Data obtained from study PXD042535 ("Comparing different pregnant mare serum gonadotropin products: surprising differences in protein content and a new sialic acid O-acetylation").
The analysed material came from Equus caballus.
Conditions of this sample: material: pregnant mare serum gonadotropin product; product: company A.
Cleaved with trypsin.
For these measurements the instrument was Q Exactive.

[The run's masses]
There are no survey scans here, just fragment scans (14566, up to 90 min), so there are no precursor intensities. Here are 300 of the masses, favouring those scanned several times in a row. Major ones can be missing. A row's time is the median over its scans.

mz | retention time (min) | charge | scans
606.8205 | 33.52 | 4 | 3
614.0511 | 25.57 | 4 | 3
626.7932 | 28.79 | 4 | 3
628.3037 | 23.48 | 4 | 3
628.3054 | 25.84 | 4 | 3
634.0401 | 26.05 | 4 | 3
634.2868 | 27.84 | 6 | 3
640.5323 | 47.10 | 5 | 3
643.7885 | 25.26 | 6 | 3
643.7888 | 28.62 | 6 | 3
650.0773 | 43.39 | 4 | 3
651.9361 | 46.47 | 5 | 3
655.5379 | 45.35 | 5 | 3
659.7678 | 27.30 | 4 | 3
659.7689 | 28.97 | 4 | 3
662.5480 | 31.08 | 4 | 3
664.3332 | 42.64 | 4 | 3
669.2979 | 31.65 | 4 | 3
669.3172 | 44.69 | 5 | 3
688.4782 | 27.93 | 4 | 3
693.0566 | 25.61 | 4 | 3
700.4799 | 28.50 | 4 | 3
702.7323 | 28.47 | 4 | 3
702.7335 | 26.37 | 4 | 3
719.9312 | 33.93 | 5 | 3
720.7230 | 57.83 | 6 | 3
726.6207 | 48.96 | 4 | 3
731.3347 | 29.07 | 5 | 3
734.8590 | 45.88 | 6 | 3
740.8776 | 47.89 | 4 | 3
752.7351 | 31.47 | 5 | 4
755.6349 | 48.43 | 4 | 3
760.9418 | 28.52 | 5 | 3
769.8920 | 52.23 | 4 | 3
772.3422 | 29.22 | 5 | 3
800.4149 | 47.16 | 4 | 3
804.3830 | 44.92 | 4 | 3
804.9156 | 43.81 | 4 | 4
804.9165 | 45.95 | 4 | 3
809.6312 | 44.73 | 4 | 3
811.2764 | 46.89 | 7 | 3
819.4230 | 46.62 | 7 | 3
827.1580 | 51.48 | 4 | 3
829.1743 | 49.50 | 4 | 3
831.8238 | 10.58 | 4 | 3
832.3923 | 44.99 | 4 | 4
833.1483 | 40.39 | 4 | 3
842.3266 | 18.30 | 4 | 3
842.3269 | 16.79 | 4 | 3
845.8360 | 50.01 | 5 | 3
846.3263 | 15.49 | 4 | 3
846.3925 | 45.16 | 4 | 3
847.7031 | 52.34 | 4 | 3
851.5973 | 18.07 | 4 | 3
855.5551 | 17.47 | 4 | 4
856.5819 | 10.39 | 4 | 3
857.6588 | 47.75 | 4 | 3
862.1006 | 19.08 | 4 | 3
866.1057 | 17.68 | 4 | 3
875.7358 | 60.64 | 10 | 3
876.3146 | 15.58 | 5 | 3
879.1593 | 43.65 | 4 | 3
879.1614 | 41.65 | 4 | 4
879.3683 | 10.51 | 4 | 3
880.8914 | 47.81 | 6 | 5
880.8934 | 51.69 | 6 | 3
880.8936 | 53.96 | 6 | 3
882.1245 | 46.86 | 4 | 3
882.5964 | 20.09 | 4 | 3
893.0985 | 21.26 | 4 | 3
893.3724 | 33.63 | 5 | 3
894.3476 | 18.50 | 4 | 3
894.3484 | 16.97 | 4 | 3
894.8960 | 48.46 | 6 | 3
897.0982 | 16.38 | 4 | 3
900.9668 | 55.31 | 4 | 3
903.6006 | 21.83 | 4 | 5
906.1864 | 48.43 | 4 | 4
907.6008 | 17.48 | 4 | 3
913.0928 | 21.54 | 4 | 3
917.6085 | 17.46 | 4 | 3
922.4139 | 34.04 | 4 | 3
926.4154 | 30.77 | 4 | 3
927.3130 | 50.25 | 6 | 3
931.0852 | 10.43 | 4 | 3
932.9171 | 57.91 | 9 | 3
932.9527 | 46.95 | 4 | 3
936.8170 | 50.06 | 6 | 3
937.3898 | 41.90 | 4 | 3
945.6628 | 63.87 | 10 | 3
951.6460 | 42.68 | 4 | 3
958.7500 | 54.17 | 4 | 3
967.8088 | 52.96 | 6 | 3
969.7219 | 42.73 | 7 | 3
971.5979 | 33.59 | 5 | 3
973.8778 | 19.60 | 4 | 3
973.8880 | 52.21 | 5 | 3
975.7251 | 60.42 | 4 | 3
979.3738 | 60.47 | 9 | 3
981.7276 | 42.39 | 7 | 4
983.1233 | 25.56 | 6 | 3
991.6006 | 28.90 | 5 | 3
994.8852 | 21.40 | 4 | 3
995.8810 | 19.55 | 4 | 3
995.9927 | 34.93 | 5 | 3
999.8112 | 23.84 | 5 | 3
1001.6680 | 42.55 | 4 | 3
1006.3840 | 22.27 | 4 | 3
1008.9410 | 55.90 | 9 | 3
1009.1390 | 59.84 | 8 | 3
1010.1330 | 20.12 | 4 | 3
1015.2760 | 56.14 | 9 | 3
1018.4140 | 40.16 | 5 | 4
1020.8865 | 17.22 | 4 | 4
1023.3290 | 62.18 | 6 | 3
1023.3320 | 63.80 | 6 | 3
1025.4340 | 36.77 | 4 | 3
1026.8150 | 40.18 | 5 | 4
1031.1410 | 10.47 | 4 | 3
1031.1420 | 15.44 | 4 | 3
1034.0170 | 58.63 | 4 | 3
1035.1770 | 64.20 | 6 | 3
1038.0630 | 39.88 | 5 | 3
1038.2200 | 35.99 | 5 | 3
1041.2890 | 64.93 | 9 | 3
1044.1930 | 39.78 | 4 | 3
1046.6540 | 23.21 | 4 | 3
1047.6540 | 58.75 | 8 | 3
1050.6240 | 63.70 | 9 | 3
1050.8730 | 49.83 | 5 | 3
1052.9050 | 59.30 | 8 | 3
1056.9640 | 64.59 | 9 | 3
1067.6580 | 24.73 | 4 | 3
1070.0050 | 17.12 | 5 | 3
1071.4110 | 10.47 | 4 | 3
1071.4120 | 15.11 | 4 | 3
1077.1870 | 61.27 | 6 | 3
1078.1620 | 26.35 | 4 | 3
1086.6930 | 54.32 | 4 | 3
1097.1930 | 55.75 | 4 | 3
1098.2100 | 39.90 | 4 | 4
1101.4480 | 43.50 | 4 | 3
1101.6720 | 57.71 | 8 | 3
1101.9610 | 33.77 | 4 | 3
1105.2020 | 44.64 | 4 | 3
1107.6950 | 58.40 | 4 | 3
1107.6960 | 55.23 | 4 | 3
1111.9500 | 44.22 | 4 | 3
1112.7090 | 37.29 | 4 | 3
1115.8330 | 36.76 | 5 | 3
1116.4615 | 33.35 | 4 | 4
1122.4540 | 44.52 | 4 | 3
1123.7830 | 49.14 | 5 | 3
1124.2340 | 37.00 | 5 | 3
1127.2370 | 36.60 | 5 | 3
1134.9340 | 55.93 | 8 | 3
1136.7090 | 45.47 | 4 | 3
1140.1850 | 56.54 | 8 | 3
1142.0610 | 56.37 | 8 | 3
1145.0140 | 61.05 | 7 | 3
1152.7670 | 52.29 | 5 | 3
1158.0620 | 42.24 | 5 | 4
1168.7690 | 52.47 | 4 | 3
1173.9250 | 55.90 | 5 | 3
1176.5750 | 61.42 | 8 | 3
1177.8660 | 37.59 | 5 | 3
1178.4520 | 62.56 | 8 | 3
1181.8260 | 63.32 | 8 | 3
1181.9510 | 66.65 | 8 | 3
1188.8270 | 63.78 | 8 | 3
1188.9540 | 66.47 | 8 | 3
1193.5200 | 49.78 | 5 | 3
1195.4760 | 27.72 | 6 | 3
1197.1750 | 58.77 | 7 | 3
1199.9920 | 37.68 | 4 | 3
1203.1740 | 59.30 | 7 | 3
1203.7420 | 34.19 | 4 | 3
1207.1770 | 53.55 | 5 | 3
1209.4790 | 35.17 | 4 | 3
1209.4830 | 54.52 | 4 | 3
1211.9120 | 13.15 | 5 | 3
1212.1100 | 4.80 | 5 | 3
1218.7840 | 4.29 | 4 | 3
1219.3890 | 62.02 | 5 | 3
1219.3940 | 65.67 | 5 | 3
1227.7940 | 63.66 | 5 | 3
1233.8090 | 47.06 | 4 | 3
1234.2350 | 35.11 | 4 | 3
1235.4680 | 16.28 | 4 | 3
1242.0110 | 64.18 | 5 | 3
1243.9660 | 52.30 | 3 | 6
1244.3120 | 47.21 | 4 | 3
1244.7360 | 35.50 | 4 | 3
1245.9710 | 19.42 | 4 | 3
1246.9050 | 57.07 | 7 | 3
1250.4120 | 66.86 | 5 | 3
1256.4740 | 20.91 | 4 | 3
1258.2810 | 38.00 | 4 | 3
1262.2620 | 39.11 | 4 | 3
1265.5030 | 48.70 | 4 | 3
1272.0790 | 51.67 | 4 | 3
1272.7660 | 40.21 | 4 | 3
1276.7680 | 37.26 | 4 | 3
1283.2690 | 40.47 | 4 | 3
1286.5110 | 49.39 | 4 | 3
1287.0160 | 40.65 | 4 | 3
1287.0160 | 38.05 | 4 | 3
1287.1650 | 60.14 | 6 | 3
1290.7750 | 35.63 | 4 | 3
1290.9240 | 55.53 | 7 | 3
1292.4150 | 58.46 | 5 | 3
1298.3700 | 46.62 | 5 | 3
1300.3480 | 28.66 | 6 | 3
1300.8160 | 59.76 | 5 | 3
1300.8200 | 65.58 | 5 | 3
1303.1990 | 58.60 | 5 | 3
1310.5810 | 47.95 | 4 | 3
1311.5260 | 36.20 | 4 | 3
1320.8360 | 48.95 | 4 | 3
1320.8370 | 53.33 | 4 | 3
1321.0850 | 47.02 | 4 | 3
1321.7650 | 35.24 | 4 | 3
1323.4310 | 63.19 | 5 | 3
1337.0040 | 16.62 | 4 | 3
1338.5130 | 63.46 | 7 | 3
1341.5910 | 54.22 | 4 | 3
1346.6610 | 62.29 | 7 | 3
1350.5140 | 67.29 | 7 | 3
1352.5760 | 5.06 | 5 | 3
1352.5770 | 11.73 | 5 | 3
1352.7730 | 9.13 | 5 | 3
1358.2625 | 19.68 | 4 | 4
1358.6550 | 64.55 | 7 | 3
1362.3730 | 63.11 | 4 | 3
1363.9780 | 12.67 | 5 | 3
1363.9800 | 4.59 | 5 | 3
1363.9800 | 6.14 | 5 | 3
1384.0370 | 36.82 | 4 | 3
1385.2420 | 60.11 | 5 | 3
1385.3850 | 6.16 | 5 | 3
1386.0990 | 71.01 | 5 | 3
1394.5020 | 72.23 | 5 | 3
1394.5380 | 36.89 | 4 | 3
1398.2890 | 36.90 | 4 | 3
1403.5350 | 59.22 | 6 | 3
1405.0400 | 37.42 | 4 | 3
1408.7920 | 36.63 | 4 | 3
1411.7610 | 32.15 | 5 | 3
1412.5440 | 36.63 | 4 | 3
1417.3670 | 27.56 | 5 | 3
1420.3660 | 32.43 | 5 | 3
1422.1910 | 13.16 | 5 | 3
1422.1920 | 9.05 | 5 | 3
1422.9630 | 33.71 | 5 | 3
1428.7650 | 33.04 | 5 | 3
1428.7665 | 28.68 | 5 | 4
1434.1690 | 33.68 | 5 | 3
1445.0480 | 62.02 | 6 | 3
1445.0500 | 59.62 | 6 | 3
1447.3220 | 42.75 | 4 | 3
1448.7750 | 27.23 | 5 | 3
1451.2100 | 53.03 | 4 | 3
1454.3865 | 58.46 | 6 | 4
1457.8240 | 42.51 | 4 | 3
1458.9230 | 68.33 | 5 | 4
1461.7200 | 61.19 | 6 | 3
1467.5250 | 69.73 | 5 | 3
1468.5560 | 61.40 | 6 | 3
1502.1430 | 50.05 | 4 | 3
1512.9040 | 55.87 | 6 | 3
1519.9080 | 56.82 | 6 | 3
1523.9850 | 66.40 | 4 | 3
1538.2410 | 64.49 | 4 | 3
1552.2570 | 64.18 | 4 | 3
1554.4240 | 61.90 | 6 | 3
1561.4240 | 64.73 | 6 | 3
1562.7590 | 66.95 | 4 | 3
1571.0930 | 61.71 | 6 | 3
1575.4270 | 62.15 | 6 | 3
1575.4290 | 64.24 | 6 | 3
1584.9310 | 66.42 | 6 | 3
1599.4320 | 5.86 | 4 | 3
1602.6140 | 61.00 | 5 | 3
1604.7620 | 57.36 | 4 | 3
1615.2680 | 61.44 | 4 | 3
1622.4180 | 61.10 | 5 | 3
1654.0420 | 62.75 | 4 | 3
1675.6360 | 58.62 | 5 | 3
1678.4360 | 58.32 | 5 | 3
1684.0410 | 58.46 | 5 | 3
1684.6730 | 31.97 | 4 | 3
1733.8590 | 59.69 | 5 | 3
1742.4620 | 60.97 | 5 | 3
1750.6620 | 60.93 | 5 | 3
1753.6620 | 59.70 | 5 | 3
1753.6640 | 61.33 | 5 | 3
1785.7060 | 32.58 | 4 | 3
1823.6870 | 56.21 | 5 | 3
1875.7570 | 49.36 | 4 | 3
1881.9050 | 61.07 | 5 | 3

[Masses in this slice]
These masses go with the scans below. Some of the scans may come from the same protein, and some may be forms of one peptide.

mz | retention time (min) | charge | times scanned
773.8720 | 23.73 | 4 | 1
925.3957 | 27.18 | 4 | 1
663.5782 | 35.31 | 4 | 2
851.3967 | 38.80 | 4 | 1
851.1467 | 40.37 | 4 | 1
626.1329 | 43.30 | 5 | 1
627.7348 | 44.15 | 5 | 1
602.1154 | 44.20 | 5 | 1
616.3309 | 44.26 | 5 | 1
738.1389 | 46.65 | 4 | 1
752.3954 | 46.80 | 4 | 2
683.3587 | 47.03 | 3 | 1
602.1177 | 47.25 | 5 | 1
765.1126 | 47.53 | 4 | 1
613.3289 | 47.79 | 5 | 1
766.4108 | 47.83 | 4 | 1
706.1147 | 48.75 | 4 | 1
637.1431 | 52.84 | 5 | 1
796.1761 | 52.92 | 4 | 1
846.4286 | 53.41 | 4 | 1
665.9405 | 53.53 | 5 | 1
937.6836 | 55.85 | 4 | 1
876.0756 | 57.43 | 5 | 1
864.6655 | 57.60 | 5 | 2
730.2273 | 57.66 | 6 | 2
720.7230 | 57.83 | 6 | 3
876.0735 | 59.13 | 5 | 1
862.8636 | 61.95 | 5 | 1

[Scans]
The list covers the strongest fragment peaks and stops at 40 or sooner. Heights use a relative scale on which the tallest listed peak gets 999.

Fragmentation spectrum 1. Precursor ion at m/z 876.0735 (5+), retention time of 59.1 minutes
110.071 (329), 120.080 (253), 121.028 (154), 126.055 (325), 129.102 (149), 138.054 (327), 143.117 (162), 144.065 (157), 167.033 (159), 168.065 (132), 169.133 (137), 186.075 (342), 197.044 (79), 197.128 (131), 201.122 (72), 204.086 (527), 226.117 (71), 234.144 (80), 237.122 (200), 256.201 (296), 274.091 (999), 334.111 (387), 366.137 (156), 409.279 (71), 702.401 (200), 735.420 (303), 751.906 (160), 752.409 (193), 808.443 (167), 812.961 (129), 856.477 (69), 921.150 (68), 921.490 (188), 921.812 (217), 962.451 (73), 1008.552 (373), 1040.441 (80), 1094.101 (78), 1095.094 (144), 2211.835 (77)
Leading candidate: LLSH[Carbamidomethyl]C[Carbamidomethyl]LLSTLAVHLPNDFTPAVHASLDKFLSSVSTVLTSK - 0.15 / LLSHC[Carbamidomethyl]LLSTLAVH[Carbamidomethyl]LPNDFTPAVHASLDKFLSSVSTVLTSK - 0.15
The site of the modification is ambiguous.
From: Hemoglobin subunit alpha (HBA, P01958) (or a close relative), if the peptide is right
Interpreted peaks under the best match: y2 (234.144), y7 (735.420), y10 (1008.552), y15 2+ (812.961), y16 2+ (856.477), y21 2+ (1094.101), y26 3+ (921.150), b13 2+ (751.906), b14 2+ (808.443), y1-H2O (129.102), H immonium (110.071), F immonium (120.080), b13 2+ isotope (752.409), y26 3+ isotope (921.490)

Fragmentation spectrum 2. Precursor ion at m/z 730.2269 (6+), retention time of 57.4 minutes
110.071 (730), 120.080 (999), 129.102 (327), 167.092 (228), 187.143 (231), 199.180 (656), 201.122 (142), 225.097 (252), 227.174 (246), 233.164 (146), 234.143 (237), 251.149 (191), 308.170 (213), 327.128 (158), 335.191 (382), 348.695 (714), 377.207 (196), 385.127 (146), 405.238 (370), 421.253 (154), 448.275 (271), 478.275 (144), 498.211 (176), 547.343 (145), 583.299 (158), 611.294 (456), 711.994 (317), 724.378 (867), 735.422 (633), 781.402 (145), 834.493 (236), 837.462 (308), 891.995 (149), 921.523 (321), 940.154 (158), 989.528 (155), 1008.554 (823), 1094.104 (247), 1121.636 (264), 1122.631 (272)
Leading candidate: not identified

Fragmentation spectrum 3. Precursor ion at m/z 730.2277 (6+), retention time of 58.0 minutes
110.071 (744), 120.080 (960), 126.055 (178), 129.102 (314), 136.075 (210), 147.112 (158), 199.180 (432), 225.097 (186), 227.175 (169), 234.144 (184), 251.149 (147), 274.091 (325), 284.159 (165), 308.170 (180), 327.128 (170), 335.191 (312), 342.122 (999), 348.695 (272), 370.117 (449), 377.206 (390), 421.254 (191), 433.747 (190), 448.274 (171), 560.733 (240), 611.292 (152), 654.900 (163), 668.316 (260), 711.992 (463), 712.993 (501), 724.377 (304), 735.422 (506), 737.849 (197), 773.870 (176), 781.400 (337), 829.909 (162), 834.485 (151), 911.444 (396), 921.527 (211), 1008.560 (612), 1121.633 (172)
Leading candidate: LLSH[Carbamidomethyl]C[Carbamidomethyl]LLSTLAVHLPNDFTPAVHASLDKFLSSVSTVLTSK - 0.10 / LLSHC[Carbamidomethyl]LLSTLAVH[Carbamidomethyl]LPNDFTPAVHASLDKFLSSVSTVLTSK - 0.10 / LLSHC[Carbamidomethyl]LLSTLAVHLPNDFTPAVH[Carbamidomethyl]ASLDKFLSSVSTVLTSK - 0.05
The site of the modification is ambiguous.
From: Hemoglobin subunit alpha (HBA, P01958) (or a close relative), if the peptide is right
Interpreted peaks under the best match: y1 (147.112), y2 (234.144), y3 (335.191), y4 (448.274), y7 (735.422), y8 (834.485), y9 (921.527), y10 (1008.560), y11 (1121.633), b2 (227.175), b5 (668.316), b6 (781.400), y1-H2O (129.102), a2 (199.180), HL internal (251.149), AVH internal (308.170), PND internal (327.128), LAVH internal (421.254), H immonium (110.071), F immonium (120.080)

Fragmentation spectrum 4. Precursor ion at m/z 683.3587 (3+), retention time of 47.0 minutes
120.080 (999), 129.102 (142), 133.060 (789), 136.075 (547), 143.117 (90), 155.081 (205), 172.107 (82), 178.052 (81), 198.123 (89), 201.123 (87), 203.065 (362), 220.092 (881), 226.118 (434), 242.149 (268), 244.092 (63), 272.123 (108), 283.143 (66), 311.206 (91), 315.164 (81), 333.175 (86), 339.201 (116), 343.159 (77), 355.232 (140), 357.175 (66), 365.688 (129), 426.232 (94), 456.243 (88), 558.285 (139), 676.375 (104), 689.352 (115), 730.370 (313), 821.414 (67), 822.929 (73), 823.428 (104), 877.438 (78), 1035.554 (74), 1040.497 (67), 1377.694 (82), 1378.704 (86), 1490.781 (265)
Leading candidate: VGDALTLAVGHLDDLPGALSN - 0.99
From: Hemoglobin subunit alpha (HBA, P01958) (or a close relative)
Interpreted peaks: y1 (133.060), y2 (220.092), y3 (333.175), y6 (558.285), b3 (272.123), b4 (343.159), b5 (456.243), b14 (1377.694), b14 2+ (689.352), b15 (1490.781), b17 2+ (822.929), y2-NH3 (203.065), y3-H2O (315.164), a2 (129.102), PG internal (155.081), LS internal (201.123), PGA internal (226.118), GAL internal (242.149), GDA internal (244.092), LPGA internal (339.201), GDAL internal (357.175), PGALS internal (426.232), b17 2+ isotope (823.428), b14 isotope (1378.704)

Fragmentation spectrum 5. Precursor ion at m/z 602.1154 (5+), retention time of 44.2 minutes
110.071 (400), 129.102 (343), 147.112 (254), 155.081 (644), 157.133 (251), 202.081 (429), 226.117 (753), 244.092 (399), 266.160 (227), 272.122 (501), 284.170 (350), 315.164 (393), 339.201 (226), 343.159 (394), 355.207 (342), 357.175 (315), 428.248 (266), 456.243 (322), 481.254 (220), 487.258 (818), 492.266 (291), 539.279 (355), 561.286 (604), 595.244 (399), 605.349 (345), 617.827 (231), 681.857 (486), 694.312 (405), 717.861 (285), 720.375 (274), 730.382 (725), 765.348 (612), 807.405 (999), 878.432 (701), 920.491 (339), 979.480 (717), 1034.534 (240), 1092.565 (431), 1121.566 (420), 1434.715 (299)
Leading candidate: not identified

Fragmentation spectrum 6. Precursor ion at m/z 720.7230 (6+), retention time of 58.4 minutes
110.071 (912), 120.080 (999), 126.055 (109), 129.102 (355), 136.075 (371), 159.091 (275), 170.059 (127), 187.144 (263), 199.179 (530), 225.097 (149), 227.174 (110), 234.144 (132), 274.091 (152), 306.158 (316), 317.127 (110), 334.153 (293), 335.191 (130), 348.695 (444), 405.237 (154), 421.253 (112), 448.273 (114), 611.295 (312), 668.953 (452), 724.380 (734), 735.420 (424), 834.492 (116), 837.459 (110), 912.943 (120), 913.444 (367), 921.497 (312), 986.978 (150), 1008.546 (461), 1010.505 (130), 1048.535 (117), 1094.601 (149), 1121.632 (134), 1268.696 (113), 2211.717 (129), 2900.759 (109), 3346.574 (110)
Leading candidate: LLSHC[Carbamidomethyl]LLSTLAVHLPNDFTPAVHASLDKFLSSVSTVLTSK - 0.90
From: Hemoglobin subunit alpha (HBA, P01958) (or a close relative)
Interpreted peaks: y2 (234.144), y3 (335.191), y4 (448.273), y7 (735.420), y8 (834.492), y10 (1008.546), y11 (1121.632), y12 (1268.696), b2 (227.174), b5 (611.295), b6 (724.380), b7 (837.459), y1-H2O (129.102), a2 (199.179), SH internal (225.097), LAVH internal (421.253), H immonium (110.071), F immonium (120.080)

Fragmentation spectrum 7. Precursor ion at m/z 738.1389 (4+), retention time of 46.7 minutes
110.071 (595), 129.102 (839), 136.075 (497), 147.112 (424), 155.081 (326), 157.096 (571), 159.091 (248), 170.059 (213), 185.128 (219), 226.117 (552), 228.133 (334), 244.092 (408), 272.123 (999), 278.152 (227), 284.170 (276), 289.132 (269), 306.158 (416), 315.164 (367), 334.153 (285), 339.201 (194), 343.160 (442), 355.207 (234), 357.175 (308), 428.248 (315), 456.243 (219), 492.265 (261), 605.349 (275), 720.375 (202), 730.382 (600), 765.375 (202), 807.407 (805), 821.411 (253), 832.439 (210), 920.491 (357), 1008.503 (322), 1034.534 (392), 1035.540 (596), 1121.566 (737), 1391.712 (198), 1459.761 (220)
Compared with scan 4, the neutral mass is about 901.47 Da heavier. The peaks in common include that scan's b3, b4 and b5. Moved by the same mass: scan 4's y1 to 1034.534 (y9 here), y2 to 1121.566 (y10 here), y6 to 1459.761 (y14 here).
Leading candidate: VGDALTLAVGHLDDLPGALSNLSDLHAHK - 0.99
From: Hemoglobin subunit alpha (HBA, P01958) (or a close relative)
Interpreted peaks: y1 (147.112), y2 (284.170), y3 (355.207), y4 (492.265), y5 (605.349), y6 (720.375), y7 (807.407), y8 (920.491), y9 (1034.534), y10 (1121.566), y14 (1459.761), y14 2+ (730.382), b2 (157.096), b3 (272.123), b4 (343.160), b5 (456.243), a2 (129.102), a4 (315.164), a5 (428.248), PG internal (155.081), AL internal (185.128), PGA internal (226.117), NL internal (228.133), GDA internal (244.092), LPGA internal (339.201), GDAL internal (357.175), H immonium (110.071)

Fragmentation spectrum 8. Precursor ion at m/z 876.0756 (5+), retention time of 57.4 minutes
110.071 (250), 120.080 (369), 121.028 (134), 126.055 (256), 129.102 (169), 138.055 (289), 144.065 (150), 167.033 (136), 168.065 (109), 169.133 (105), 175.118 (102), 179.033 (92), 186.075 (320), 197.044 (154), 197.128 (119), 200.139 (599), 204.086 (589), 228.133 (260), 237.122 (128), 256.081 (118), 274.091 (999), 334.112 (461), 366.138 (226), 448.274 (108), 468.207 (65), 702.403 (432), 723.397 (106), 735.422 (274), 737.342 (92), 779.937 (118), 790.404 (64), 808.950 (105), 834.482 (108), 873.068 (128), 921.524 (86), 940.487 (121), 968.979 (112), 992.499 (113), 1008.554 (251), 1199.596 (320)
Leading candidate: unassigned

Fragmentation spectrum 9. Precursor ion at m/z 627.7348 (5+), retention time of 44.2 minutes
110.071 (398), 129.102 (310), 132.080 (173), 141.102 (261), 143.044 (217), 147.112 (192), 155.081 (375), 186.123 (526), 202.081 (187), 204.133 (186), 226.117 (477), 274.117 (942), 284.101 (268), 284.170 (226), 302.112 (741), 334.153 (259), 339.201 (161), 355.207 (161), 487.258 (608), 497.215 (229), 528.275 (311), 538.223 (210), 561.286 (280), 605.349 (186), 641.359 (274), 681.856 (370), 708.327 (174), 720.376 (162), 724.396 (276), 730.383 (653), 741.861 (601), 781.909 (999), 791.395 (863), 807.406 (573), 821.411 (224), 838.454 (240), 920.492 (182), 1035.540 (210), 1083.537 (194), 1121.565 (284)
Against scan 7, the neutral mass is about 185.11 Da heavier. The peaks in common include scan 7's y2, y3, y5, y6, y7, y8, y10 and y14 2+. Moved by the same mass: that scan's b4 to 528.275 (b5 here), b5 to 641.359 (b6 here).
Leading candidate: [Carbamidomethyl]-KVGDALTLAVGHLDDLPGALSNLSDLHAHK - 0.65 / K[Carbamidomethyl]VGDALTLAVGHLDDLPGALSNLSDLHAHK - 0.20
The site of the modification is ambiguous.
From: Hemoglobin subunit alpha (HBA, P01958) (or a close relative)
Interpreted peaks under the best match: y1 (147.112), y2 (284.170), y3 (355.207), y5 (605.349), y6 (720.376), y7 (807.406), y8 (920.492), y10 (1121.565), y10 2+ (561.286), y13 2+ (681.856), y14 2+ (730.383), y14 3+ (487.258), b1 (186.123), b5 (528.275), b6 (641.359), b14 2+ (724.396), b15 2+ (781.909), b16 2+ (838.454), y1-H2O (129.102), PG internal (155.081), SN internal (202.081), PGA internal (226.117), LPGA internal (339.201), H immonium (110.071)

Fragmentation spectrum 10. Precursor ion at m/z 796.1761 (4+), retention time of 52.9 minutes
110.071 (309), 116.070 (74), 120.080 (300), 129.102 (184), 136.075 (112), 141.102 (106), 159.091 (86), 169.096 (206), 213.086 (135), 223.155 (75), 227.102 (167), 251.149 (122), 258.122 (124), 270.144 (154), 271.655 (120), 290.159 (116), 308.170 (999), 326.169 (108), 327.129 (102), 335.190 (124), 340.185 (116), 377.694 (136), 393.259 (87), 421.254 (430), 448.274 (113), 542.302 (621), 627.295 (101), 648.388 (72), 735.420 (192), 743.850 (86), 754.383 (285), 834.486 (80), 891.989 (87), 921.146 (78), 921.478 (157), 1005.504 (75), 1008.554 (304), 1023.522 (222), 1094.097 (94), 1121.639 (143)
Relative to scan 6, this peptide measures about 1137.62 Da lighter. Shared peaks include scan 6's y3, y4, y7, y8, y10 and y11.
Leading candidate: AVHLPNDFTPAVHASLDKFLSSVSTVLTSK - 0.90
From: Hemoglobin subunit alpha (HBA, P01958) (or a close relative)
Interpreted peaks: y3 (335.190), y4 (448.274), y6 (648.388), y7 (735.420), y8 (834.486), y10 (1008.554), y11 (1121.639), y15 3+ (542.302), y17 2+ (891.989), y21 2+ (1094.097), y26 3+ (921.146), b3 (308.170), b4 (421.254), y1-H2O (129.102), y3-H2O 2+ (159.091), b3-H2O (290.159), a4 (393.259), PA-CO internal (141.102), PA internal (169.096), HL-CO internal (223.155), HL internal (251.149), TPA internal (270.144), PND internal (327.129), H immonium (110.071), F immonium (120.080), y26 3+ isotope (921.478)

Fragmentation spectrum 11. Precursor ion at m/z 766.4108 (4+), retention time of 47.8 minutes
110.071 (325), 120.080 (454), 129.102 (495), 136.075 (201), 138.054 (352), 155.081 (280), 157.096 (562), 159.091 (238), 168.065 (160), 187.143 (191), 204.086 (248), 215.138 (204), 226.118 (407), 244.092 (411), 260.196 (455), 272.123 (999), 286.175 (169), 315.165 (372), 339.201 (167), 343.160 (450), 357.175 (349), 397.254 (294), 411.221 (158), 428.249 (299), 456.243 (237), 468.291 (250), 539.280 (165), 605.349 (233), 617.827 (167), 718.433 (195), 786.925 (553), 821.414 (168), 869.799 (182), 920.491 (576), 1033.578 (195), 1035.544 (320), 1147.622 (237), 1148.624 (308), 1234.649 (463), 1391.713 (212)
Relative to scan 7, the neutral mass is about 113.09 Da heavier. The peaks in common include that scan's b2, b3, b4 and b5. Shifted by that mass: that scan's y1 to 260.196 (y2 here), y2 to 397.254 (y3 here), y3 to 468.291 (y4 here), y4 to 605.349 (y5 here), y5 to 718.433 (y6 here).
Leading candidate: VGDALTLAVGHLDDLPGALSNLSDLHAHKL - 0.90
From: Hemoglobin subunit alpha (HBA, P01958) (or a close relative)
Interpreted peaks: y2 (260.196), y3 (397.254), y4 (468.291), y5 (605.349), y6 (718.433), y8 (920.491), y9 (1033.578), y10 (1147.622), y11 (1234.649), y11 2+ (617.827), y15 2+ (786.925), y25 3+ (869.799), b2 (157.096), b3 (272.123), b4 (343.160), b5 (456.243), b6-H2O (539.280), a2 (129.102), a4 (315.165), a5 (428.249), PG internal (155.081), LT-CO internal (187.143), LT internal (215.138), PGA internal (226.118), GDA internal (244.092), ALT internal (286.175), LPGA internal (339.201), GDAL internal (357.175), H immonium (110.071), y10 isotope (1148.624)

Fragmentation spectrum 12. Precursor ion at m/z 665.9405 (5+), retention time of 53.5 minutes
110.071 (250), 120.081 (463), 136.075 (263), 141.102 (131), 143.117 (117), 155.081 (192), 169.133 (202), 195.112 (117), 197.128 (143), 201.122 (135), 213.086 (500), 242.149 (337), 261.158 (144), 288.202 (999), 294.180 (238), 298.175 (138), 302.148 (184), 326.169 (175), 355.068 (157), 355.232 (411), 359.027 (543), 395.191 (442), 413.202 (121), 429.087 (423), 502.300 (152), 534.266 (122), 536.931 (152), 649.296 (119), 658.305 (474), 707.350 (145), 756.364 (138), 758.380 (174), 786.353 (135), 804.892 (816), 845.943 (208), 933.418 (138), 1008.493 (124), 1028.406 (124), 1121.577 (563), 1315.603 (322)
Leading candidate: GPFLPDHMLLPDISLAPPVPEGVFHDMDLR - 0.90
From: Inter-alpha-trypsin inhibitor heavy chain 4 (ITIH4, A0A3Q2H3F6)
Interpreted peaks: y2 (288.202), y4 (534.266), y5 (649.296), y6 (786.353), y7 (933.418), y11 (1315.603), y11 2+ (658.305), y13 2+ (756.364), y14 2+ (804.892), y14 3+ (536.931), b2 (155.081), b3 (302.148), b9 (1008.493), b10 (1121.577), b14-H2O 2+ (758.380), PV-CO internal (169.133), PP internal (195.112), PV internal (197.128), IS internal (201.122), PD internal (213.086), FL internal (261.158), PPV internal (294.180), LPD internal (326.169), PDIS internal (413.202), PFLPDH internal (707.350), H immonium (110.071), F immonium (120.081)

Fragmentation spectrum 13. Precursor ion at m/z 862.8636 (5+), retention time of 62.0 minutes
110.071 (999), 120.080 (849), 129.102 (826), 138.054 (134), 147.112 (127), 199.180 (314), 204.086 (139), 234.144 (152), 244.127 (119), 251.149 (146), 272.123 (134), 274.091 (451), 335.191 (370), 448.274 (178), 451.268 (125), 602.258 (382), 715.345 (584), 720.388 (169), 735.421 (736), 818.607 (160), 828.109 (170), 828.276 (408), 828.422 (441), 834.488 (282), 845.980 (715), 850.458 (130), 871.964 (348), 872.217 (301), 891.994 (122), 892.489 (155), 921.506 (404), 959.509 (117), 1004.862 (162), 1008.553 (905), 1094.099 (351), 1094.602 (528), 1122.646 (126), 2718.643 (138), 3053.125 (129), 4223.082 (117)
Leading candidate: LLSHC[Trioxidation]LLSTLAVHLPNDFTPAVHASLDKFLSSVSTVLTSK - 0.40
From: Hemoglobin subunit alpha (HBA, P01958) (or a close relative), if the peptide is right
Interpreted peaks: y1 (147.112), y2 (234.144), y3 (335.191), y4 (448.274), y7 (735.421), y8 (834.488), y10 (1008.553), y17 2+ (891.994), y21 2+ (1094.099), b4 (451.268), b5 (602.258), b6 (715.345), b7 (828.422), y1-H2O (129.102), b16-H2O 2+ (871.964), a2 (199.180), DK internal (244.127), HL internal (251.149), H immonium (110.071), F immonium (120.080), y17 2+ isotope (892.489), y21 2+ isotope (1094.602)

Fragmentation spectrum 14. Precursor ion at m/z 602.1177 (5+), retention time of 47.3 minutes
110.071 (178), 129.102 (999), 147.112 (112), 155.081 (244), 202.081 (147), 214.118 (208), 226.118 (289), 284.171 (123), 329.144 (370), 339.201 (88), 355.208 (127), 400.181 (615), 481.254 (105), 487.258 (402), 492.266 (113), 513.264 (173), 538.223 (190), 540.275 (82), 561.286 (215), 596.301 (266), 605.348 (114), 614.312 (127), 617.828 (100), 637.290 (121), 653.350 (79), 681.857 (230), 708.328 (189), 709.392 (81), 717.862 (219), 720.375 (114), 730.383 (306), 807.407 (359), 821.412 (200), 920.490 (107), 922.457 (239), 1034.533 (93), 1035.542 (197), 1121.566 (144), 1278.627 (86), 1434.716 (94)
Relative to scan 7, this peptide measures about 57.03 Da heavier. Recurring here: scan 7's y4, y5, y6, y7, y8, y9, y10 and y14 2+. Shifted by that mass: that scan's b2 to 214.118, b3 to 329.144, b4 to 400.181, b5 to 513.264.
Leading candidate: [Carbamidomethyl]-VGDALTLAVGHLDDLPGALSNLSDLHAHK - 0.75
From: Hemoglobin subunit alpha (HBA, P01958) (or a close relative), if the peptide is right
Interpreted peaks: y1 (147.112), y2 (284.171), y3 (355.208), y4 (492.266), y5 (605.348), y6 (720.375), y7 (807.407), y8 (920.490), y9 (1034.533), y10 (1121.566), y10 2+ (561.286), y11 2+ (617.828), y12 2+ (653.350), y13 2+ (681.857), y14 2+ (730.383), y14 3+ (487.258), b2 (214.118), b3 (329.144), b4 (400.181), b5 (513.264), b6 (614.312), b14 (1434.716), b14 2+ (717.862), b6-H2O (596.301), a1 (129.102), PG internal (155.081), SN internal (202.081), PGA internal (226.118), LPGA internal (339.201), PGALSN internal (540.275), H immonium (110.071)

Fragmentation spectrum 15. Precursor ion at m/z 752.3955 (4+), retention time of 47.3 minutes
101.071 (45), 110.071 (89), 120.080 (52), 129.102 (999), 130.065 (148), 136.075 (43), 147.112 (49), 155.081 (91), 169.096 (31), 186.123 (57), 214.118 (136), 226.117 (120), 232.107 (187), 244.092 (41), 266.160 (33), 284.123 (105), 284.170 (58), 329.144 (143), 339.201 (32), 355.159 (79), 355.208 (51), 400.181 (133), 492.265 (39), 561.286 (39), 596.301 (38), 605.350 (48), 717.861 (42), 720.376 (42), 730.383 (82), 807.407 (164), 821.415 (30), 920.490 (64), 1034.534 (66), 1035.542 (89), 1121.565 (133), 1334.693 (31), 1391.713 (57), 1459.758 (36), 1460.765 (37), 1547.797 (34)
Compared with scan 7, this peptide measures about 57.03 Da heavier. The peaks in common include that scan's y5, y6, y7, y8, y9, y10, y14 and y14 2+. Shifted by that mass: that scan's b2 to 214.118, b3 to 329.144, b4 to 400.181.
Leading candidate: [Carbamidomethyl]-VGDALTLAVGHLDDLPGALSNLSDLHAHK - 0.70
From: Hemoglobin subunit alpha (HBA, P01958) (or a close relative), if the peptide is right
Interpreted peaks: y1 (147.112), y2 (284.170), y3 (355.208), y4 (492.265), y5 (605.350), y6 (720.376), y7 (807.407), y8 (920.490), y9 (1034.534), y10 (1121.565), y10 2+ (561.286), y14 (1459.758), y14 2+ (730.383), b2 (214.118), b3 (329.144), b4 (400.181), b14 2+ (717.861), b15 (1547.797), y2-H2O (266.160), b6-H2O (596.301), a1 (129.102), a2 (186.123), PG internal (155.081), PGA internal (226.117), GDA internal (244.092), LPGA internal (339.201), H immonium (110.071), y14 isotope (1460.765)

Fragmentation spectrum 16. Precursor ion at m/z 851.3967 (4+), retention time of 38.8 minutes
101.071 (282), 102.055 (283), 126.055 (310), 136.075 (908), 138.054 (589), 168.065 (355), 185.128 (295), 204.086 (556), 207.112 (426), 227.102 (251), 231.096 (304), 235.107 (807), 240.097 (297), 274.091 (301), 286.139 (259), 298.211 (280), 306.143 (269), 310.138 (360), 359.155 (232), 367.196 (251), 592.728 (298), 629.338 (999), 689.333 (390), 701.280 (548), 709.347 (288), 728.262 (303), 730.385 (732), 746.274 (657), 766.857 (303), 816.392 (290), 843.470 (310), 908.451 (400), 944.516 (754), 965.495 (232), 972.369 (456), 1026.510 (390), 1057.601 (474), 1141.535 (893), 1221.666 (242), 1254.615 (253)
Leading candidate: not identified

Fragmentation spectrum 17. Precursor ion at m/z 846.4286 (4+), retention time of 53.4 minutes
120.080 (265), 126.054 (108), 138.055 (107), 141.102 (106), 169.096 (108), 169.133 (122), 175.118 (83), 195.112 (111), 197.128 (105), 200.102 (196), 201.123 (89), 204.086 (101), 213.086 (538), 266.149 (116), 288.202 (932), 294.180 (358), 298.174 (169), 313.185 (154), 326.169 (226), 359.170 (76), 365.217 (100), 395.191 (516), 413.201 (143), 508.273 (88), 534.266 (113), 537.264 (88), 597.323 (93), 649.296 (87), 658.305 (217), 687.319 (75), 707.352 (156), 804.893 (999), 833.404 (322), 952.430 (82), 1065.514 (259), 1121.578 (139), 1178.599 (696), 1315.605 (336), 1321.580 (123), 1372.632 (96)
Leading candidate: [Carbamidomethyl]-GPFLPDHMLLPDISLAPPVPEGVFHDMDLR - 0.20 / GPFLPDH[Carbamidomethyl]MLLPDISLAPPVPEGVFHDMDLR - 0.10
The site of the modification is ambiguous.
From: Inter-alpha-trypsin inhibitor heavy chain 4 (ITIH4, A0A3Q2H3F6), if the peptide is right
Interpreted peaks under the best match: y1 (175.118), y2 (288.202), y4 (534.266), y5 (649.296), y11 (1315.605), y11 2+ (658.305), y14 2+ (804.893), b3 (359.170), b8 (952.430), b9 (1065.514), b10 (1178.599), AP-CO internal (141.102), AP internal (169.096), PV-CO internal (169.133), PP internal (195.112), PV internal (197.128), IS internal (201.123), PD internal (213.086), APP internal (266.149), PPV internal (294.180), LPD internal (326.169), APPV internal (365.217), PDIS internal (413.201), PDISLA internal (597.323), PFLPDH internal (707.352), F immonium (120.080)

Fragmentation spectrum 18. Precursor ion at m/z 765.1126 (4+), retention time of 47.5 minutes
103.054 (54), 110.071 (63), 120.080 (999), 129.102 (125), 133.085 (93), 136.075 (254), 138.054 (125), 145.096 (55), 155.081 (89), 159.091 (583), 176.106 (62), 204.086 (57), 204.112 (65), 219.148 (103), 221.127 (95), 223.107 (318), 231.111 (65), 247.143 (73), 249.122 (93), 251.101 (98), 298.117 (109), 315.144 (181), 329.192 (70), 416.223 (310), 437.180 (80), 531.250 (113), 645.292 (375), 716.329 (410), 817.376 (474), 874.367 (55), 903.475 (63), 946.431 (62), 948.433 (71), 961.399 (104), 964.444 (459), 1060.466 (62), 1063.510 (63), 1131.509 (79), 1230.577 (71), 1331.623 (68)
Leading candidate: SYWQSLGISPFHEYAEVVFTANDSGPR - 0.90
From: Transthyretin (TTR, F6UL68)
Interpreted peaks: y3 (329.192), y4 (416.223), y5 (531.250), y6 (645.292), y7 (716.329), y8 (817.376), y9 (964.444), y10 (1063.510), b2 (251.101), b3 (437.180), b16 2+ (948.433), y9-H2O (946.431), a2 (223.107), GP internal (155.081), VF-CO internal (219.148), FT-CO internal (221.127), FT-H2O internal (231.111), VF internal (247.143), FT internal (249.122), WQ internal (315.144), H immonium (110.071), F immonium (120.080), Y immonium (136.075), W immonium (159.091)

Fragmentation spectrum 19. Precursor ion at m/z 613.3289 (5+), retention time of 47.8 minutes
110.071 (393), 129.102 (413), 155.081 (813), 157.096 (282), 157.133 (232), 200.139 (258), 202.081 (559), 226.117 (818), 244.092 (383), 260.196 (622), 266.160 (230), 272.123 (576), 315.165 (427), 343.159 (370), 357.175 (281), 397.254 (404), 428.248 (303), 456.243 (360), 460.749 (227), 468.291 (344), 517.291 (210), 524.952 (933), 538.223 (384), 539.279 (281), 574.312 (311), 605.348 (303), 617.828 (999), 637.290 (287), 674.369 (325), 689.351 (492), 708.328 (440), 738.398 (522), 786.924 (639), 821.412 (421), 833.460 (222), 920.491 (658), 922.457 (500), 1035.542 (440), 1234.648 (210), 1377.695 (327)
The same neutral mass as scan 11, in a different charge state and at about the same time. The peaks in common include scan 11's y2, y3, y4, y5, y8, y11, y11 2+ and y15 2+.
Leading candidate: VGDALTLAVGHLDDLPGALSNLSDLHAHKL - 0.99
From: Hemoglobin subunit alpha (HBA, P01958) (or a close relative)
Interpreted peaks: y2 (260.196), y3 (397.254), y4 (468.291), y5 (605.348), y7 (833.460), y8 (920.491), y8 2+ (460.749), y9 2+ (517.291), y10 2+ (574.312), y11 (1234.648), y11 2+ (617.828), y12 2+ (674.369), y14 2+ (738.398), y15 2+ (786.924), y15 3+ (524.952), b2 (157.096), b3 (272.123), b4 (343.159), b5 (456.243), b14 (1377.695), b14 2+ (689.351), b6-H2O (539.279), a2 (129.102), a4 (315.165), a5 (428.248), PG internal (155.081), SN internal (202.081), PGA internal (226.117), GDA internal (244.092), HK internal (266.160), GDAL internal (357.175), H immonium (110.071)

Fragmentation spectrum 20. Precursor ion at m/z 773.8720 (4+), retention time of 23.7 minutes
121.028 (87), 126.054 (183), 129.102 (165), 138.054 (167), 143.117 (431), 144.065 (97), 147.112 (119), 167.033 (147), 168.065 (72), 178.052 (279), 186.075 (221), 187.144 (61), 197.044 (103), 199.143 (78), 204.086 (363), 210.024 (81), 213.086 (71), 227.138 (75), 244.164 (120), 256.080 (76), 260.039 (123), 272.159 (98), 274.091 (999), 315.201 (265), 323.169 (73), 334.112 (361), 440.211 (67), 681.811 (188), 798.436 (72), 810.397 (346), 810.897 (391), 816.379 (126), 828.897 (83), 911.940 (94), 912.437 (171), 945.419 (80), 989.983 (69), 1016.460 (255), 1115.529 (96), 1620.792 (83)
Leading candidate: [Carbamidomethyl]-LTSGPSSGNKEPPQPDLNTVAEGETSHASK - 0.30
From: Trans-golgi network protein 2 (TGOLN2, A0A3Q2KP35), if the peptide is right
Interpreted peaks: y1 (147.112), y8 (816.379), y9 (945.419), y10 (1016.460), b2 (272.159), b11 (1115.529), y1-H2O (129.102), a1 (143.117), a2 (244.164)

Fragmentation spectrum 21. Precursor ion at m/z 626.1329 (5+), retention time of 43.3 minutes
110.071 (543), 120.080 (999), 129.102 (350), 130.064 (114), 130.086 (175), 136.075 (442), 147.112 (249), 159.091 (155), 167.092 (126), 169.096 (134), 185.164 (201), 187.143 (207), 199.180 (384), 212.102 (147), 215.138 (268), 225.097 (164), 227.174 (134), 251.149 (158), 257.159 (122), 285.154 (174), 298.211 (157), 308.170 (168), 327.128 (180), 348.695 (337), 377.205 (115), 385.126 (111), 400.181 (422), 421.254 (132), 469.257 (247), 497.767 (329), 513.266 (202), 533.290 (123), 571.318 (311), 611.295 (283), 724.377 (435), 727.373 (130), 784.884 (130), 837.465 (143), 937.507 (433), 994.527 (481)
Leading candidate: LLSHC[Carbamidomethyl]LLSTLAVHLPNDFTPAVH[Carbamidomethyl]ASLDK - 0.40
From: Hemoglobin subunit alpha (HBA, P01958) (or a close relative), if the peptide is right
Interpreted peaks: y1 (147.112), y5 (533.290), y6 (727.373), y9 (994.527), y9 2+ (497.767), y14 2+ (784.884), b2 (227.174), b5 (611.295), b6 (724.377), b7 (837.465), y1-H2O (129.102), y1-NH3 (130.086), a2 (199.180), PA internal (169.096), TL-CO internal (187.143), PN internal (212.102), TL internal (215.138), SH internal (225.097), HL internal (251.149), AVH internal (308.170), PND internal (327.128), SHC[Carbamidomethyl] internal (385.126), LAVH internal (421.254), H immonium (110.071), F immonium (120.080)

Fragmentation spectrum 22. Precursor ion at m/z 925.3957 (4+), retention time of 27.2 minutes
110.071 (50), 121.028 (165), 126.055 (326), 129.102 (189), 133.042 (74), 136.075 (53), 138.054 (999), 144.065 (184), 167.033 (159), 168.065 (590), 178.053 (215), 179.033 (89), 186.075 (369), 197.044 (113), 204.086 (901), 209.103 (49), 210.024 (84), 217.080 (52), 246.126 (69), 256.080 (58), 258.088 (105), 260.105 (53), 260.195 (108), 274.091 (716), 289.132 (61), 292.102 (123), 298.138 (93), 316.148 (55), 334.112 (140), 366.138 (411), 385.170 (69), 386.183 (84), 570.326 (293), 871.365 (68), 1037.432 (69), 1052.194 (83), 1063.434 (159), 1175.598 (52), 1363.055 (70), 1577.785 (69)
Leading candidate: DTVC[Carbamidomethyl]LPC[Carbamidomethyl]KPGYYNEATNYEAC[Carbamidomethyl]KPC[Carbamidomethyl]TQC[Carbamidomethyl]NQR at M+1 - 0.40 / DTVC[Carbamidomethyl]LPC[Carbamidomethyl]KPGYYN[Deamidated]EATNYEAC[Carbamidomethyl]KPC[Carbamidomethyl]TQC[Carbamidomethyl]NQR - 0.10 / DTVC[Carbamidomethyl]LPC[Carbamidomethyl]KPGYYNEATN[Deamidated]YEAC[Carbamidomethyl]KPC[Carbamidomethyl]TQC[Carbamidomethyl]NQR - 0.10
The extra dalton could be deamidation or an isotope peak.
From: Tumor necrosis factor receptor superfamily member 4 (A0A9L0SGS5), if the peptide is right
Interpreted peaks under the best match: y4 2+ (289.132), y8 (1063.434), b2 (217.080), b3 (316.148), b3-H2O (298.138), C(cam) immonium (133.042), Y immonium (136.075)

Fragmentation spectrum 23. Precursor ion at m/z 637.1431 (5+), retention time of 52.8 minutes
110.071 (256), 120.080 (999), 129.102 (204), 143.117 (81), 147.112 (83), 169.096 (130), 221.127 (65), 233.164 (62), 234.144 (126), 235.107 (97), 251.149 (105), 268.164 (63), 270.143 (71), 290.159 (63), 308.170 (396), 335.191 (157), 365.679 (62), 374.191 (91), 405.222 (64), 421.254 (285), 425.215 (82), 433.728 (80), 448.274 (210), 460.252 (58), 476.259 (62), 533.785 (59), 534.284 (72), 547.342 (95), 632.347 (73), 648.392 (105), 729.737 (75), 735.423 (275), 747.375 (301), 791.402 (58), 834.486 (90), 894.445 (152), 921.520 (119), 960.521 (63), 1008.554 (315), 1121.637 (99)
The same neutral mass as scan 10, at another charge and at about the same time. Recurring here: that scan's b4, y3, y4, y6, y7, y8, y10 and y11.
Leading candidate: AVHLPNDFTPAVHASLDKFLSSVSTVLTSK - 0.99
From: Hemoglobin subunit alpha (HBA, P01958) (or a close relative)
Interpreted peaks: y1 (147.112), y2 (234.144), y3 (335.191), y4 (448.274), y5 (547.342), y6 (648.392), y7 (735.423), y8 (834.486), y9 (921.520), y10 (1008.554), y11 (1121.637), y18 2+ (960.521), y21 3+ (729.737), b3 (308.170), b4 (421.254), b6 (632.347), b7 (747.375), b7 2+ (374.191), b8 (894.445), y1-H2O (129.102), b3-H2O (290.159), b7-NH3 2+ (365.679), a2 (143.117), PA internal (169.096), HL internal (251.149), PAV internal (268.164), TPA internal (270.143), PAVH internal (405.222), PAVHA internal (476.259), H immonium (110.071), F immonium (120.080)

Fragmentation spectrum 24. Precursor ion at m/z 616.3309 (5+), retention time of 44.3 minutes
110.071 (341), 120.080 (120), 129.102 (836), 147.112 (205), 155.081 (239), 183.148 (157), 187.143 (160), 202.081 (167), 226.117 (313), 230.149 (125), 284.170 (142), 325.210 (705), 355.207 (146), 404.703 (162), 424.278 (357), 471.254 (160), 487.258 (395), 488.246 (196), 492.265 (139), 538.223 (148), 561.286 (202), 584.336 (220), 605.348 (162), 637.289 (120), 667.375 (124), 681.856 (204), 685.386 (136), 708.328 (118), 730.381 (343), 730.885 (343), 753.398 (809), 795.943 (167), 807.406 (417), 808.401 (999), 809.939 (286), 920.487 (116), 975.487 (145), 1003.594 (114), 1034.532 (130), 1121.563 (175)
Compared with scan 7, this peptide measures about 128.09 Da heavier. Recurring here: scan 7's y3, y4, y5, y7, y8, y9, y10 and y14 2+. Shifted by that mass: that scan's b4 to 471.254 (b5 here), b5 to 584.336 (b6 here).
Leading candidate: KVGDALTLAVGHLDDLPGALSNLSDLHAHK - 0.99
From: Hemoglobin subunit alpha (HBA, P01958) (or a close relative)
Interpreted peaks: y1 (147.112), y2 (284.170), y3 (355.207), y4 (492.265), y5 (605.348), y7 (807.406), y8 (920.487), y9 (1034.532), y10 (1121.563), y10 2+ (561.286), y13 2+ (681.856), y14 2+ (730.381), y14 3+ (487.258), b5 (471.254), b6 (584.336), b7 (685.386), b15 2+ (753.398), b16 2+ (809.939), y1-H2O (129.102), b7-H2O (667.375), PG internal (155.081), SN internal (202.081), PGA internal (226.117), H immonium (110.071), y14 2+ isotope (730.885)

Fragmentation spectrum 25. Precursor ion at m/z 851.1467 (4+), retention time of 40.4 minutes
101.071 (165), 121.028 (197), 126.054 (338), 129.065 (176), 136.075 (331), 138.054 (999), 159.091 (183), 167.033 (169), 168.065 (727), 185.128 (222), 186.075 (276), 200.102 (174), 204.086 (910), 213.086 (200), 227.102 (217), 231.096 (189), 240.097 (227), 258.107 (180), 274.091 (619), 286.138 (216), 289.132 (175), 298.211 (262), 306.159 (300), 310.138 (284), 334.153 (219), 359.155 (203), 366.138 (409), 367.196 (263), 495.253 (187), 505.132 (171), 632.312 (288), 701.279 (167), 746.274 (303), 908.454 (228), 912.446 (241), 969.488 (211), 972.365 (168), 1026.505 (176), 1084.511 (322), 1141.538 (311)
Leading candidate: no peptide assigned

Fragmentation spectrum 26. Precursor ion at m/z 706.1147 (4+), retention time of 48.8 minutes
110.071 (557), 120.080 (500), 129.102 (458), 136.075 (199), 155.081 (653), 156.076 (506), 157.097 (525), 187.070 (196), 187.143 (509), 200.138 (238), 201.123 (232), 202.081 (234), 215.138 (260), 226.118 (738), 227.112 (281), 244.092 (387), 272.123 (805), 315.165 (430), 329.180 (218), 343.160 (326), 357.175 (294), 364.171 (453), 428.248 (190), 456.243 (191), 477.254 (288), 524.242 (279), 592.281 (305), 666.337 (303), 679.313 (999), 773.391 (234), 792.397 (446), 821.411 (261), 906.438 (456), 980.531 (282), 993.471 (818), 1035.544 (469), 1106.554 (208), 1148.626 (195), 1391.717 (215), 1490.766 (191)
Compared with scan 7, the neutral mass is about 128.10 Da lighter. Shared peaks include scan 7's b2, b3, b4 and b5. Moved by the same mass: scan 7's y2 to 156.076 (y1 here), y3 to 227.112 (y2 here), y4 to 364.171 (y3 here), y5 to 477.254 (y4 here), y6 to 592.281 (y5 here).
Leading candidate: VGDALTLAVGHLDDLPGALSNLSDLHAH - 0.99
From: Hemoglobin subunit alpha (HBA, P01958) (or a close relative)
Interpreted peaks: y1 (156.076), y2 (227.112), y3 (364.171), y4 (477.254), y5 (592.281), y6 (679.313), y7 (792.397), y8 (906.438), y9 (993.471), y10 (1106.554), y13 2+ (666.337), b2 (157.097), b3 (272.123), b4 (343.160), b5 (456.243), b15 (1490.766), a2 (129.102), a4 (315.165), a5 (428.248), PG internal (155.081), DA internal (187.070), LT-CO internal (187.143), LS internal (201.123), SN internal (202.081), LT internal (215.138), PGA internal (226.118), GDA internal (244.092), GALS internal (329.180), GDAL internal (357.175), H immonium (110.071)

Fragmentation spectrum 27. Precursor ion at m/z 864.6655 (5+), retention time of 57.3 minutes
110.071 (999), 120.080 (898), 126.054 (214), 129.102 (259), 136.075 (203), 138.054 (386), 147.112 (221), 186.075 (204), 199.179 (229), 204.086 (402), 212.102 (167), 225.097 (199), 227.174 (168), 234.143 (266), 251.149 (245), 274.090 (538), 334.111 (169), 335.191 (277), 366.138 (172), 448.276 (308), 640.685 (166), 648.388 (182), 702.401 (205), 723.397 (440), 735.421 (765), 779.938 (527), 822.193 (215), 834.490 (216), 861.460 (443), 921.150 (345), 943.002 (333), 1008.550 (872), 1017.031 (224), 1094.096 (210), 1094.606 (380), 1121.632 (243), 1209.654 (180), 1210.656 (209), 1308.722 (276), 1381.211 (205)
Same neutral mass as scan 6, at another charge. Shared peaks include that scan's b2, y2, y3, y4, y7, y8, y10 and y11.
Leading candidate: LLSHC[Carbamidomethyl]LLSTLAVHLPNDFTPAVHASLDKFLSSVSTVLTSK - 0.90
From: Hemoglobin subunit alpha (HBA, P01958) (or a close relative)
Interpreted peaks: y1 (147.112), y2 (234.143), y3 (335.191), y4 (448.276), y6 (648.388), y7 (735.421), y8 (834.490), y10 (1008.550), y11 (1121.632), y18 3+ (640.685), y21 2+ (1094.096), y26 2+ (1381.211), y26 3+ (921.150), b2 (227.174), b11 (1209.654), b12 (1308.722), b13 2+ (723.397), b14 2+ (779.938), b17 2+ (943.002), y1-H2O (129.102), a2 (199.179), PN internal (212.102), SH internal (225.097), HL internal (251.149), H immonium (110.071), F immonium (120.080), y21 2+ isotope (1094.606), b11 isotope (1210.656)

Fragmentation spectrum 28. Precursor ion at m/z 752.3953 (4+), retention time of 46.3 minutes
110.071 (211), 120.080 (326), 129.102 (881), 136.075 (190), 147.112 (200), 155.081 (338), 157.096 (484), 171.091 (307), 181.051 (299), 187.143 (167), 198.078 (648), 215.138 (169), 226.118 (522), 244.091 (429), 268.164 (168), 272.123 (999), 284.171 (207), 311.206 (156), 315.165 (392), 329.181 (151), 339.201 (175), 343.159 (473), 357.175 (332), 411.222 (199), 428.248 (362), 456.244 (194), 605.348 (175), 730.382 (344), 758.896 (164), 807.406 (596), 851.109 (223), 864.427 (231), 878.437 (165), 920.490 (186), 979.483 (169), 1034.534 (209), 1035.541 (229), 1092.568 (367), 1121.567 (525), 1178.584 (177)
Leading candidate: VGDALTLAVGH[Carbamidomethyl]LDDLPGALSNLSDLHAHK - 0.25
From: Hemoglobin subunit alpha (HBA, P01958) (or a close relative), if the peptide is right
Interpreted peaks: y1 (147.112), y2 (284.171), y5 (605.348), y7 (807.406), y8 (920.490), y9 (1034.534), y10 (1121.567), y14 2+ (730.382), y24 3+ (851.109), b2 (157.096), b3 (272.123), b4 (343.159), b5 (456.244), a2 (129.102), a4 (315.165), a5 (428.248), PG internal (155.081), LT-CO internal (187.143), LT internal (215.138), PGA internal (226.118), GDA internal (244.091), LPG internal (268.164), GALS internal (329.181), LPGA internal (339.201), GDAL internal (357.175), H immonium (110.071), y9 isotope (1035.541)

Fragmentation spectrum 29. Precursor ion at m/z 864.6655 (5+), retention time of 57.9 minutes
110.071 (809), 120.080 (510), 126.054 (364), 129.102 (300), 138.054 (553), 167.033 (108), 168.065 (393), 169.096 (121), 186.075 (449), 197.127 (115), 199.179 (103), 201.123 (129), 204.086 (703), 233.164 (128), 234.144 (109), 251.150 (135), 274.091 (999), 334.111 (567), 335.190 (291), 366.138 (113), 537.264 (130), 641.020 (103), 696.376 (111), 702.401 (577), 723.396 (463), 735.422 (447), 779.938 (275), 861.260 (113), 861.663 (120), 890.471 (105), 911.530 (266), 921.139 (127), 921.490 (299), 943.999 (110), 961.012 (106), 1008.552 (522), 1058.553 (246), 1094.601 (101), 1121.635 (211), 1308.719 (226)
Same precursor as scan 27. Shared peaks include scan 27's b13 2+, b14 2+, y2, y3, y7, y10, y11 and y26 3+.
Leading candidate: LLSHC[Carbamidomethyl]LLSTLAVHLPNDFTPAVHASLDKFLSSVSTVLTSK - 0.60
From: Hemoglobin subunit alpha (HBA, P01958) (or a close relative), if the peptide is right
Interpreted peaks: y2 (234.144), y3 (335.190), y7 (735.422), y10 (1008.552), y11 (1121.635), y26 3+ (921.139), b12 (1308.719), b13 2+ (723.396), b14 2+ (779.938), y1-H2O (129.102), a2 (199.179), prec-NH3 5+ (861.260), H immonium (110.071), F immonium (120.080)

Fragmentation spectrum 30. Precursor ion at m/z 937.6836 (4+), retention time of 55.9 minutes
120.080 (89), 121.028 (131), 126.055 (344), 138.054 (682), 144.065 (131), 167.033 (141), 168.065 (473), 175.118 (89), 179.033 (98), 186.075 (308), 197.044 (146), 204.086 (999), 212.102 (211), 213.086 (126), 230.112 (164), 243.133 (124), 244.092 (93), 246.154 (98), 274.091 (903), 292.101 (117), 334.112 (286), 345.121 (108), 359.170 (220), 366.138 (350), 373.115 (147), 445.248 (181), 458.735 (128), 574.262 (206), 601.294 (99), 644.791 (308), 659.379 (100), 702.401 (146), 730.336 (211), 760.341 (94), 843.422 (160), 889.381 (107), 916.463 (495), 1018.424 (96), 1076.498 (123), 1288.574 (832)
Leading candidate: TQC[Carbamidomethyl]LAWEELEDQLPNFLEELPDC[Carbamidomethyl]PC[Carbamidomethyl]TLAQAR at M+1 - 0.85
From: Sushi domain containing 2 (SUSD2, F6QE14)
Interpreted peaks: y1 (175.118), y2 (246.154), y4 (445.248), y6 (659.379), y8 (916.463), y8 2+ (458.735), y9 (1076.498), y11 (1288.574), y11 2+ (644.791), b2 (230.112), b5 (574.262), b6 (760.341), b7 (889.381), b8 (1018.424), b2-H2O (212.102), b2-NH3 (213.086), b3-NH3 (373.115), PNF internal (359.170), PNFLE internal (601.294), PNFLEE internal (730.336), F immonium (120.080)

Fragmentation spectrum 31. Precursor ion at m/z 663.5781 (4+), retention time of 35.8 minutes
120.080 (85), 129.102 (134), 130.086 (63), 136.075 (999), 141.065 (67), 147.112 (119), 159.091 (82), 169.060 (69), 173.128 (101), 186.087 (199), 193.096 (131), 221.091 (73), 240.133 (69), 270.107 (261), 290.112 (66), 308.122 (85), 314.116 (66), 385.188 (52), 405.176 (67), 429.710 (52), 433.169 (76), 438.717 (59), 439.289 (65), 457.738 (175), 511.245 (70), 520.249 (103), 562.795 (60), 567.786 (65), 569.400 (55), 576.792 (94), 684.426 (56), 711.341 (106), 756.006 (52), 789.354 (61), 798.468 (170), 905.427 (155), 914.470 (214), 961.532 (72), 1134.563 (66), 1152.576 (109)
Leading candidate: EDC[Carbamidomethyl]SVLAFVLDHLLPHTQNAEDK - 0.60
From: E3 ubiquitin-protein ligase HUWE1 (HUWE1, A0A3Q2HWQ7), if the peptide is right
Interpreted peaks: y1 (147.112), y9 2+ (520.249), y10 (1152.576), y10 2+ (576.792), b10 (1134.563), y1-H2O (129.102), y1-NH3 (130.086), y9-H2O 2+ (511.245), y10-H2O 2+ (567.786), F immonium (120.080)

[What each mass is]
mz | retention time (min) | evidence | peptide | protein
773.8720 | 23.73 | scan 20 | [Carbamidomethyl]-LTSGPSSGNKEPPQPDLNTVAEGETSHASK (only a guess) | TGOLN2, if the peptide is right
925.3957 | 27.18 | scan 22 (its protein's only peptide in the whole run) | DTVC[Carbamidomethyl]LPC[Carbamidomethyl]KPGYYNEATNYEAC[Carbamidomethyl]KPC[Carbamidomethyl]TQC[Carbamidomethyl]NQR at M+1 (only a guess) | Tumor necrosis factor receptor superfamily member 4 (A0A9L0SGS5), if the peptide is right (rests on one peptide)
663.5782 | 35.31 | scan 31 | EDC[Carbamidomethyl]SVLAFVLDHLLPHTQNAEDK (uncertain) | HUWE1, if the peptide is right
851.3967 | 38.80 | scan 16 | not assigned | -
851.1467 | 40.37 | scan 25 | not assigned | -
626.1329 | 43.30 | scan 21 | LLSHC[Carbamidomethyl]LLSTLAVHLPNDFTPAVH[Carbamidomethyl]ASLDK (only a guess) | HBA (or a close relative), if the peptide is right
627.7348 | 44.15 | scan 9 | [Carbamidomethyl]-KVGDALTLAVGHLDDLPGALSNLSDLHAHK (site uncertain) | HBA (or a close relative)
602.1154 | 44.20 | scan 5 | not assigned | -
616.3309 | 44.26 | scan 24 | KVGDALTLAVGHLDDLPGALSNLSDLHAHK | HBA (or a close relative)
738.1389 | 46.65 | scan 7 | VGDALTLAVGHLDDLPGALSNLSDLHAHK | HBA (or a close relative)
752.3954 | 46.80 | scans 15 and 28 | [Carbamidomethyl]-VGDALTLAVGHLDDLPGALSNLSDLHAHK (uncertain) | HBA (or a close relative), if the peptide is right
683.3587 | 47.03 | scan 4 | VGDALTLAVGHLDDLPGALSN | HBA (or a close relative)
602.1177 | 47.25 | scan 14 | [Carbamidomethyl]-VGDALTLAVGHLDDLPGALSNLSDLHAHK (uncertain) | HBA (or a close relative), if the peptide is right
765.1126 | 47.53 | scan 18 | SYWQSLGISPFHEYAEVVFTANDSGPR | TTR
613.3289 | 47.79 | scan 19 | VGDALTLAVGHLDDLPGALSNLSDLHAHKL | HBA (or a close relative)
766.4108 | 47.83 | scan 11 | VGDALTLAVGHLDDLPGALSNLSDLHAHKL | HBA (or a close relative)
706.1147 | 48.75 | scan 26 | VGDALTLAVGHLDDLPGALSNLSDLHAH | HBA (or a close relative)
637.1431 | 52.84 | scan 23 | AVHLPNDFTPAVHASLDKFLSSVSTVLTSK | HBA (or a close relative)
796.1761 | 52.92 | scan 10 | AVHLPNDFTPAVHASLDKFLSSVSTVLTSK | HBA (or a close relative)
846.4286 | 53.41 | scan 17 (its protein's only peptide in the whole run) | [Carbamidomethyl]-GPFLPDHMLLPDISLAPPVPEGVFHDMDLR (only a guess) | ITIH4, if the peptide is right (rests on one peptide)
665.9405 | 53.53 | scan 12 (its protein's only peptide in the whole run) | GPFLPDHMLLPDISLAPPVPEGVFHDMDLR | ITIH4 (rests on one peptide)
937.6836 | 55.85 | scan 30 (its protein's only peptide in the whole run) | TQC[Carbamidomethyl]LAWEELEDQLPNFLEELPDC[Carbamidomethyl]PC[Carbamidomethyl]TLAQAR at M+1 | SUSD2 (rests on one peptide)
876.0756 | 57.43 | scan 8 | not assigned | -
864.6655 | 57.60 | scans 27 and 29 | LLSHC[Carbamidomethyl]LLSTLAVHLPNDFTPAVHASLDKFLSSVSTVLTSK | HBA (or a close relative)
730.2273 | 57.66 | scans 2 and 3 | LLSH[Carbamidomethyl]C[Carbamidomethyl]LLSTLAVHLPNDFTPAVHASLDKFLSSVSTVLTSK (only a guess) | HBA (or a close relative), if the peptide is right
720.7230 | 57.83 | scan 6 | LLSHC[Carbamidomethyl]LLSTLAVHLPNDFTPAVHASLDKFLSSVSTVLTSK | HBA (or a close relative)
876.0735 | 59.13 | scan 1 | LLSH[Carbamidomethyl]C[Carbamidomethyl]LLSTLAVHLPNDFTPAVHASLDKFLSSVSTVLTSK (only a guess) | HBA (or a close relative), if the peptide is right
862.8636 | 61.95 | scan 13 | LLSHC[Trioxidation]LLSTLAVHLPNDFTPAVHASLDKFLSSVSTVLTSK (only a guess) | HBA (or a close relative), if the peptide is right

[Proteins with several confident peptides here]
- Scans 4, 6, 7, 9, 10, 11, 19, 23, 24, 26 and 27: 7 peptides of Hemoglobin subunit alpha (HBA, P01958). These scans cover residues 62-92 and 101-140 of its 142 residues. Scans 1, 3, 13, 14, 15, 21, 28 and 29 may belong here too.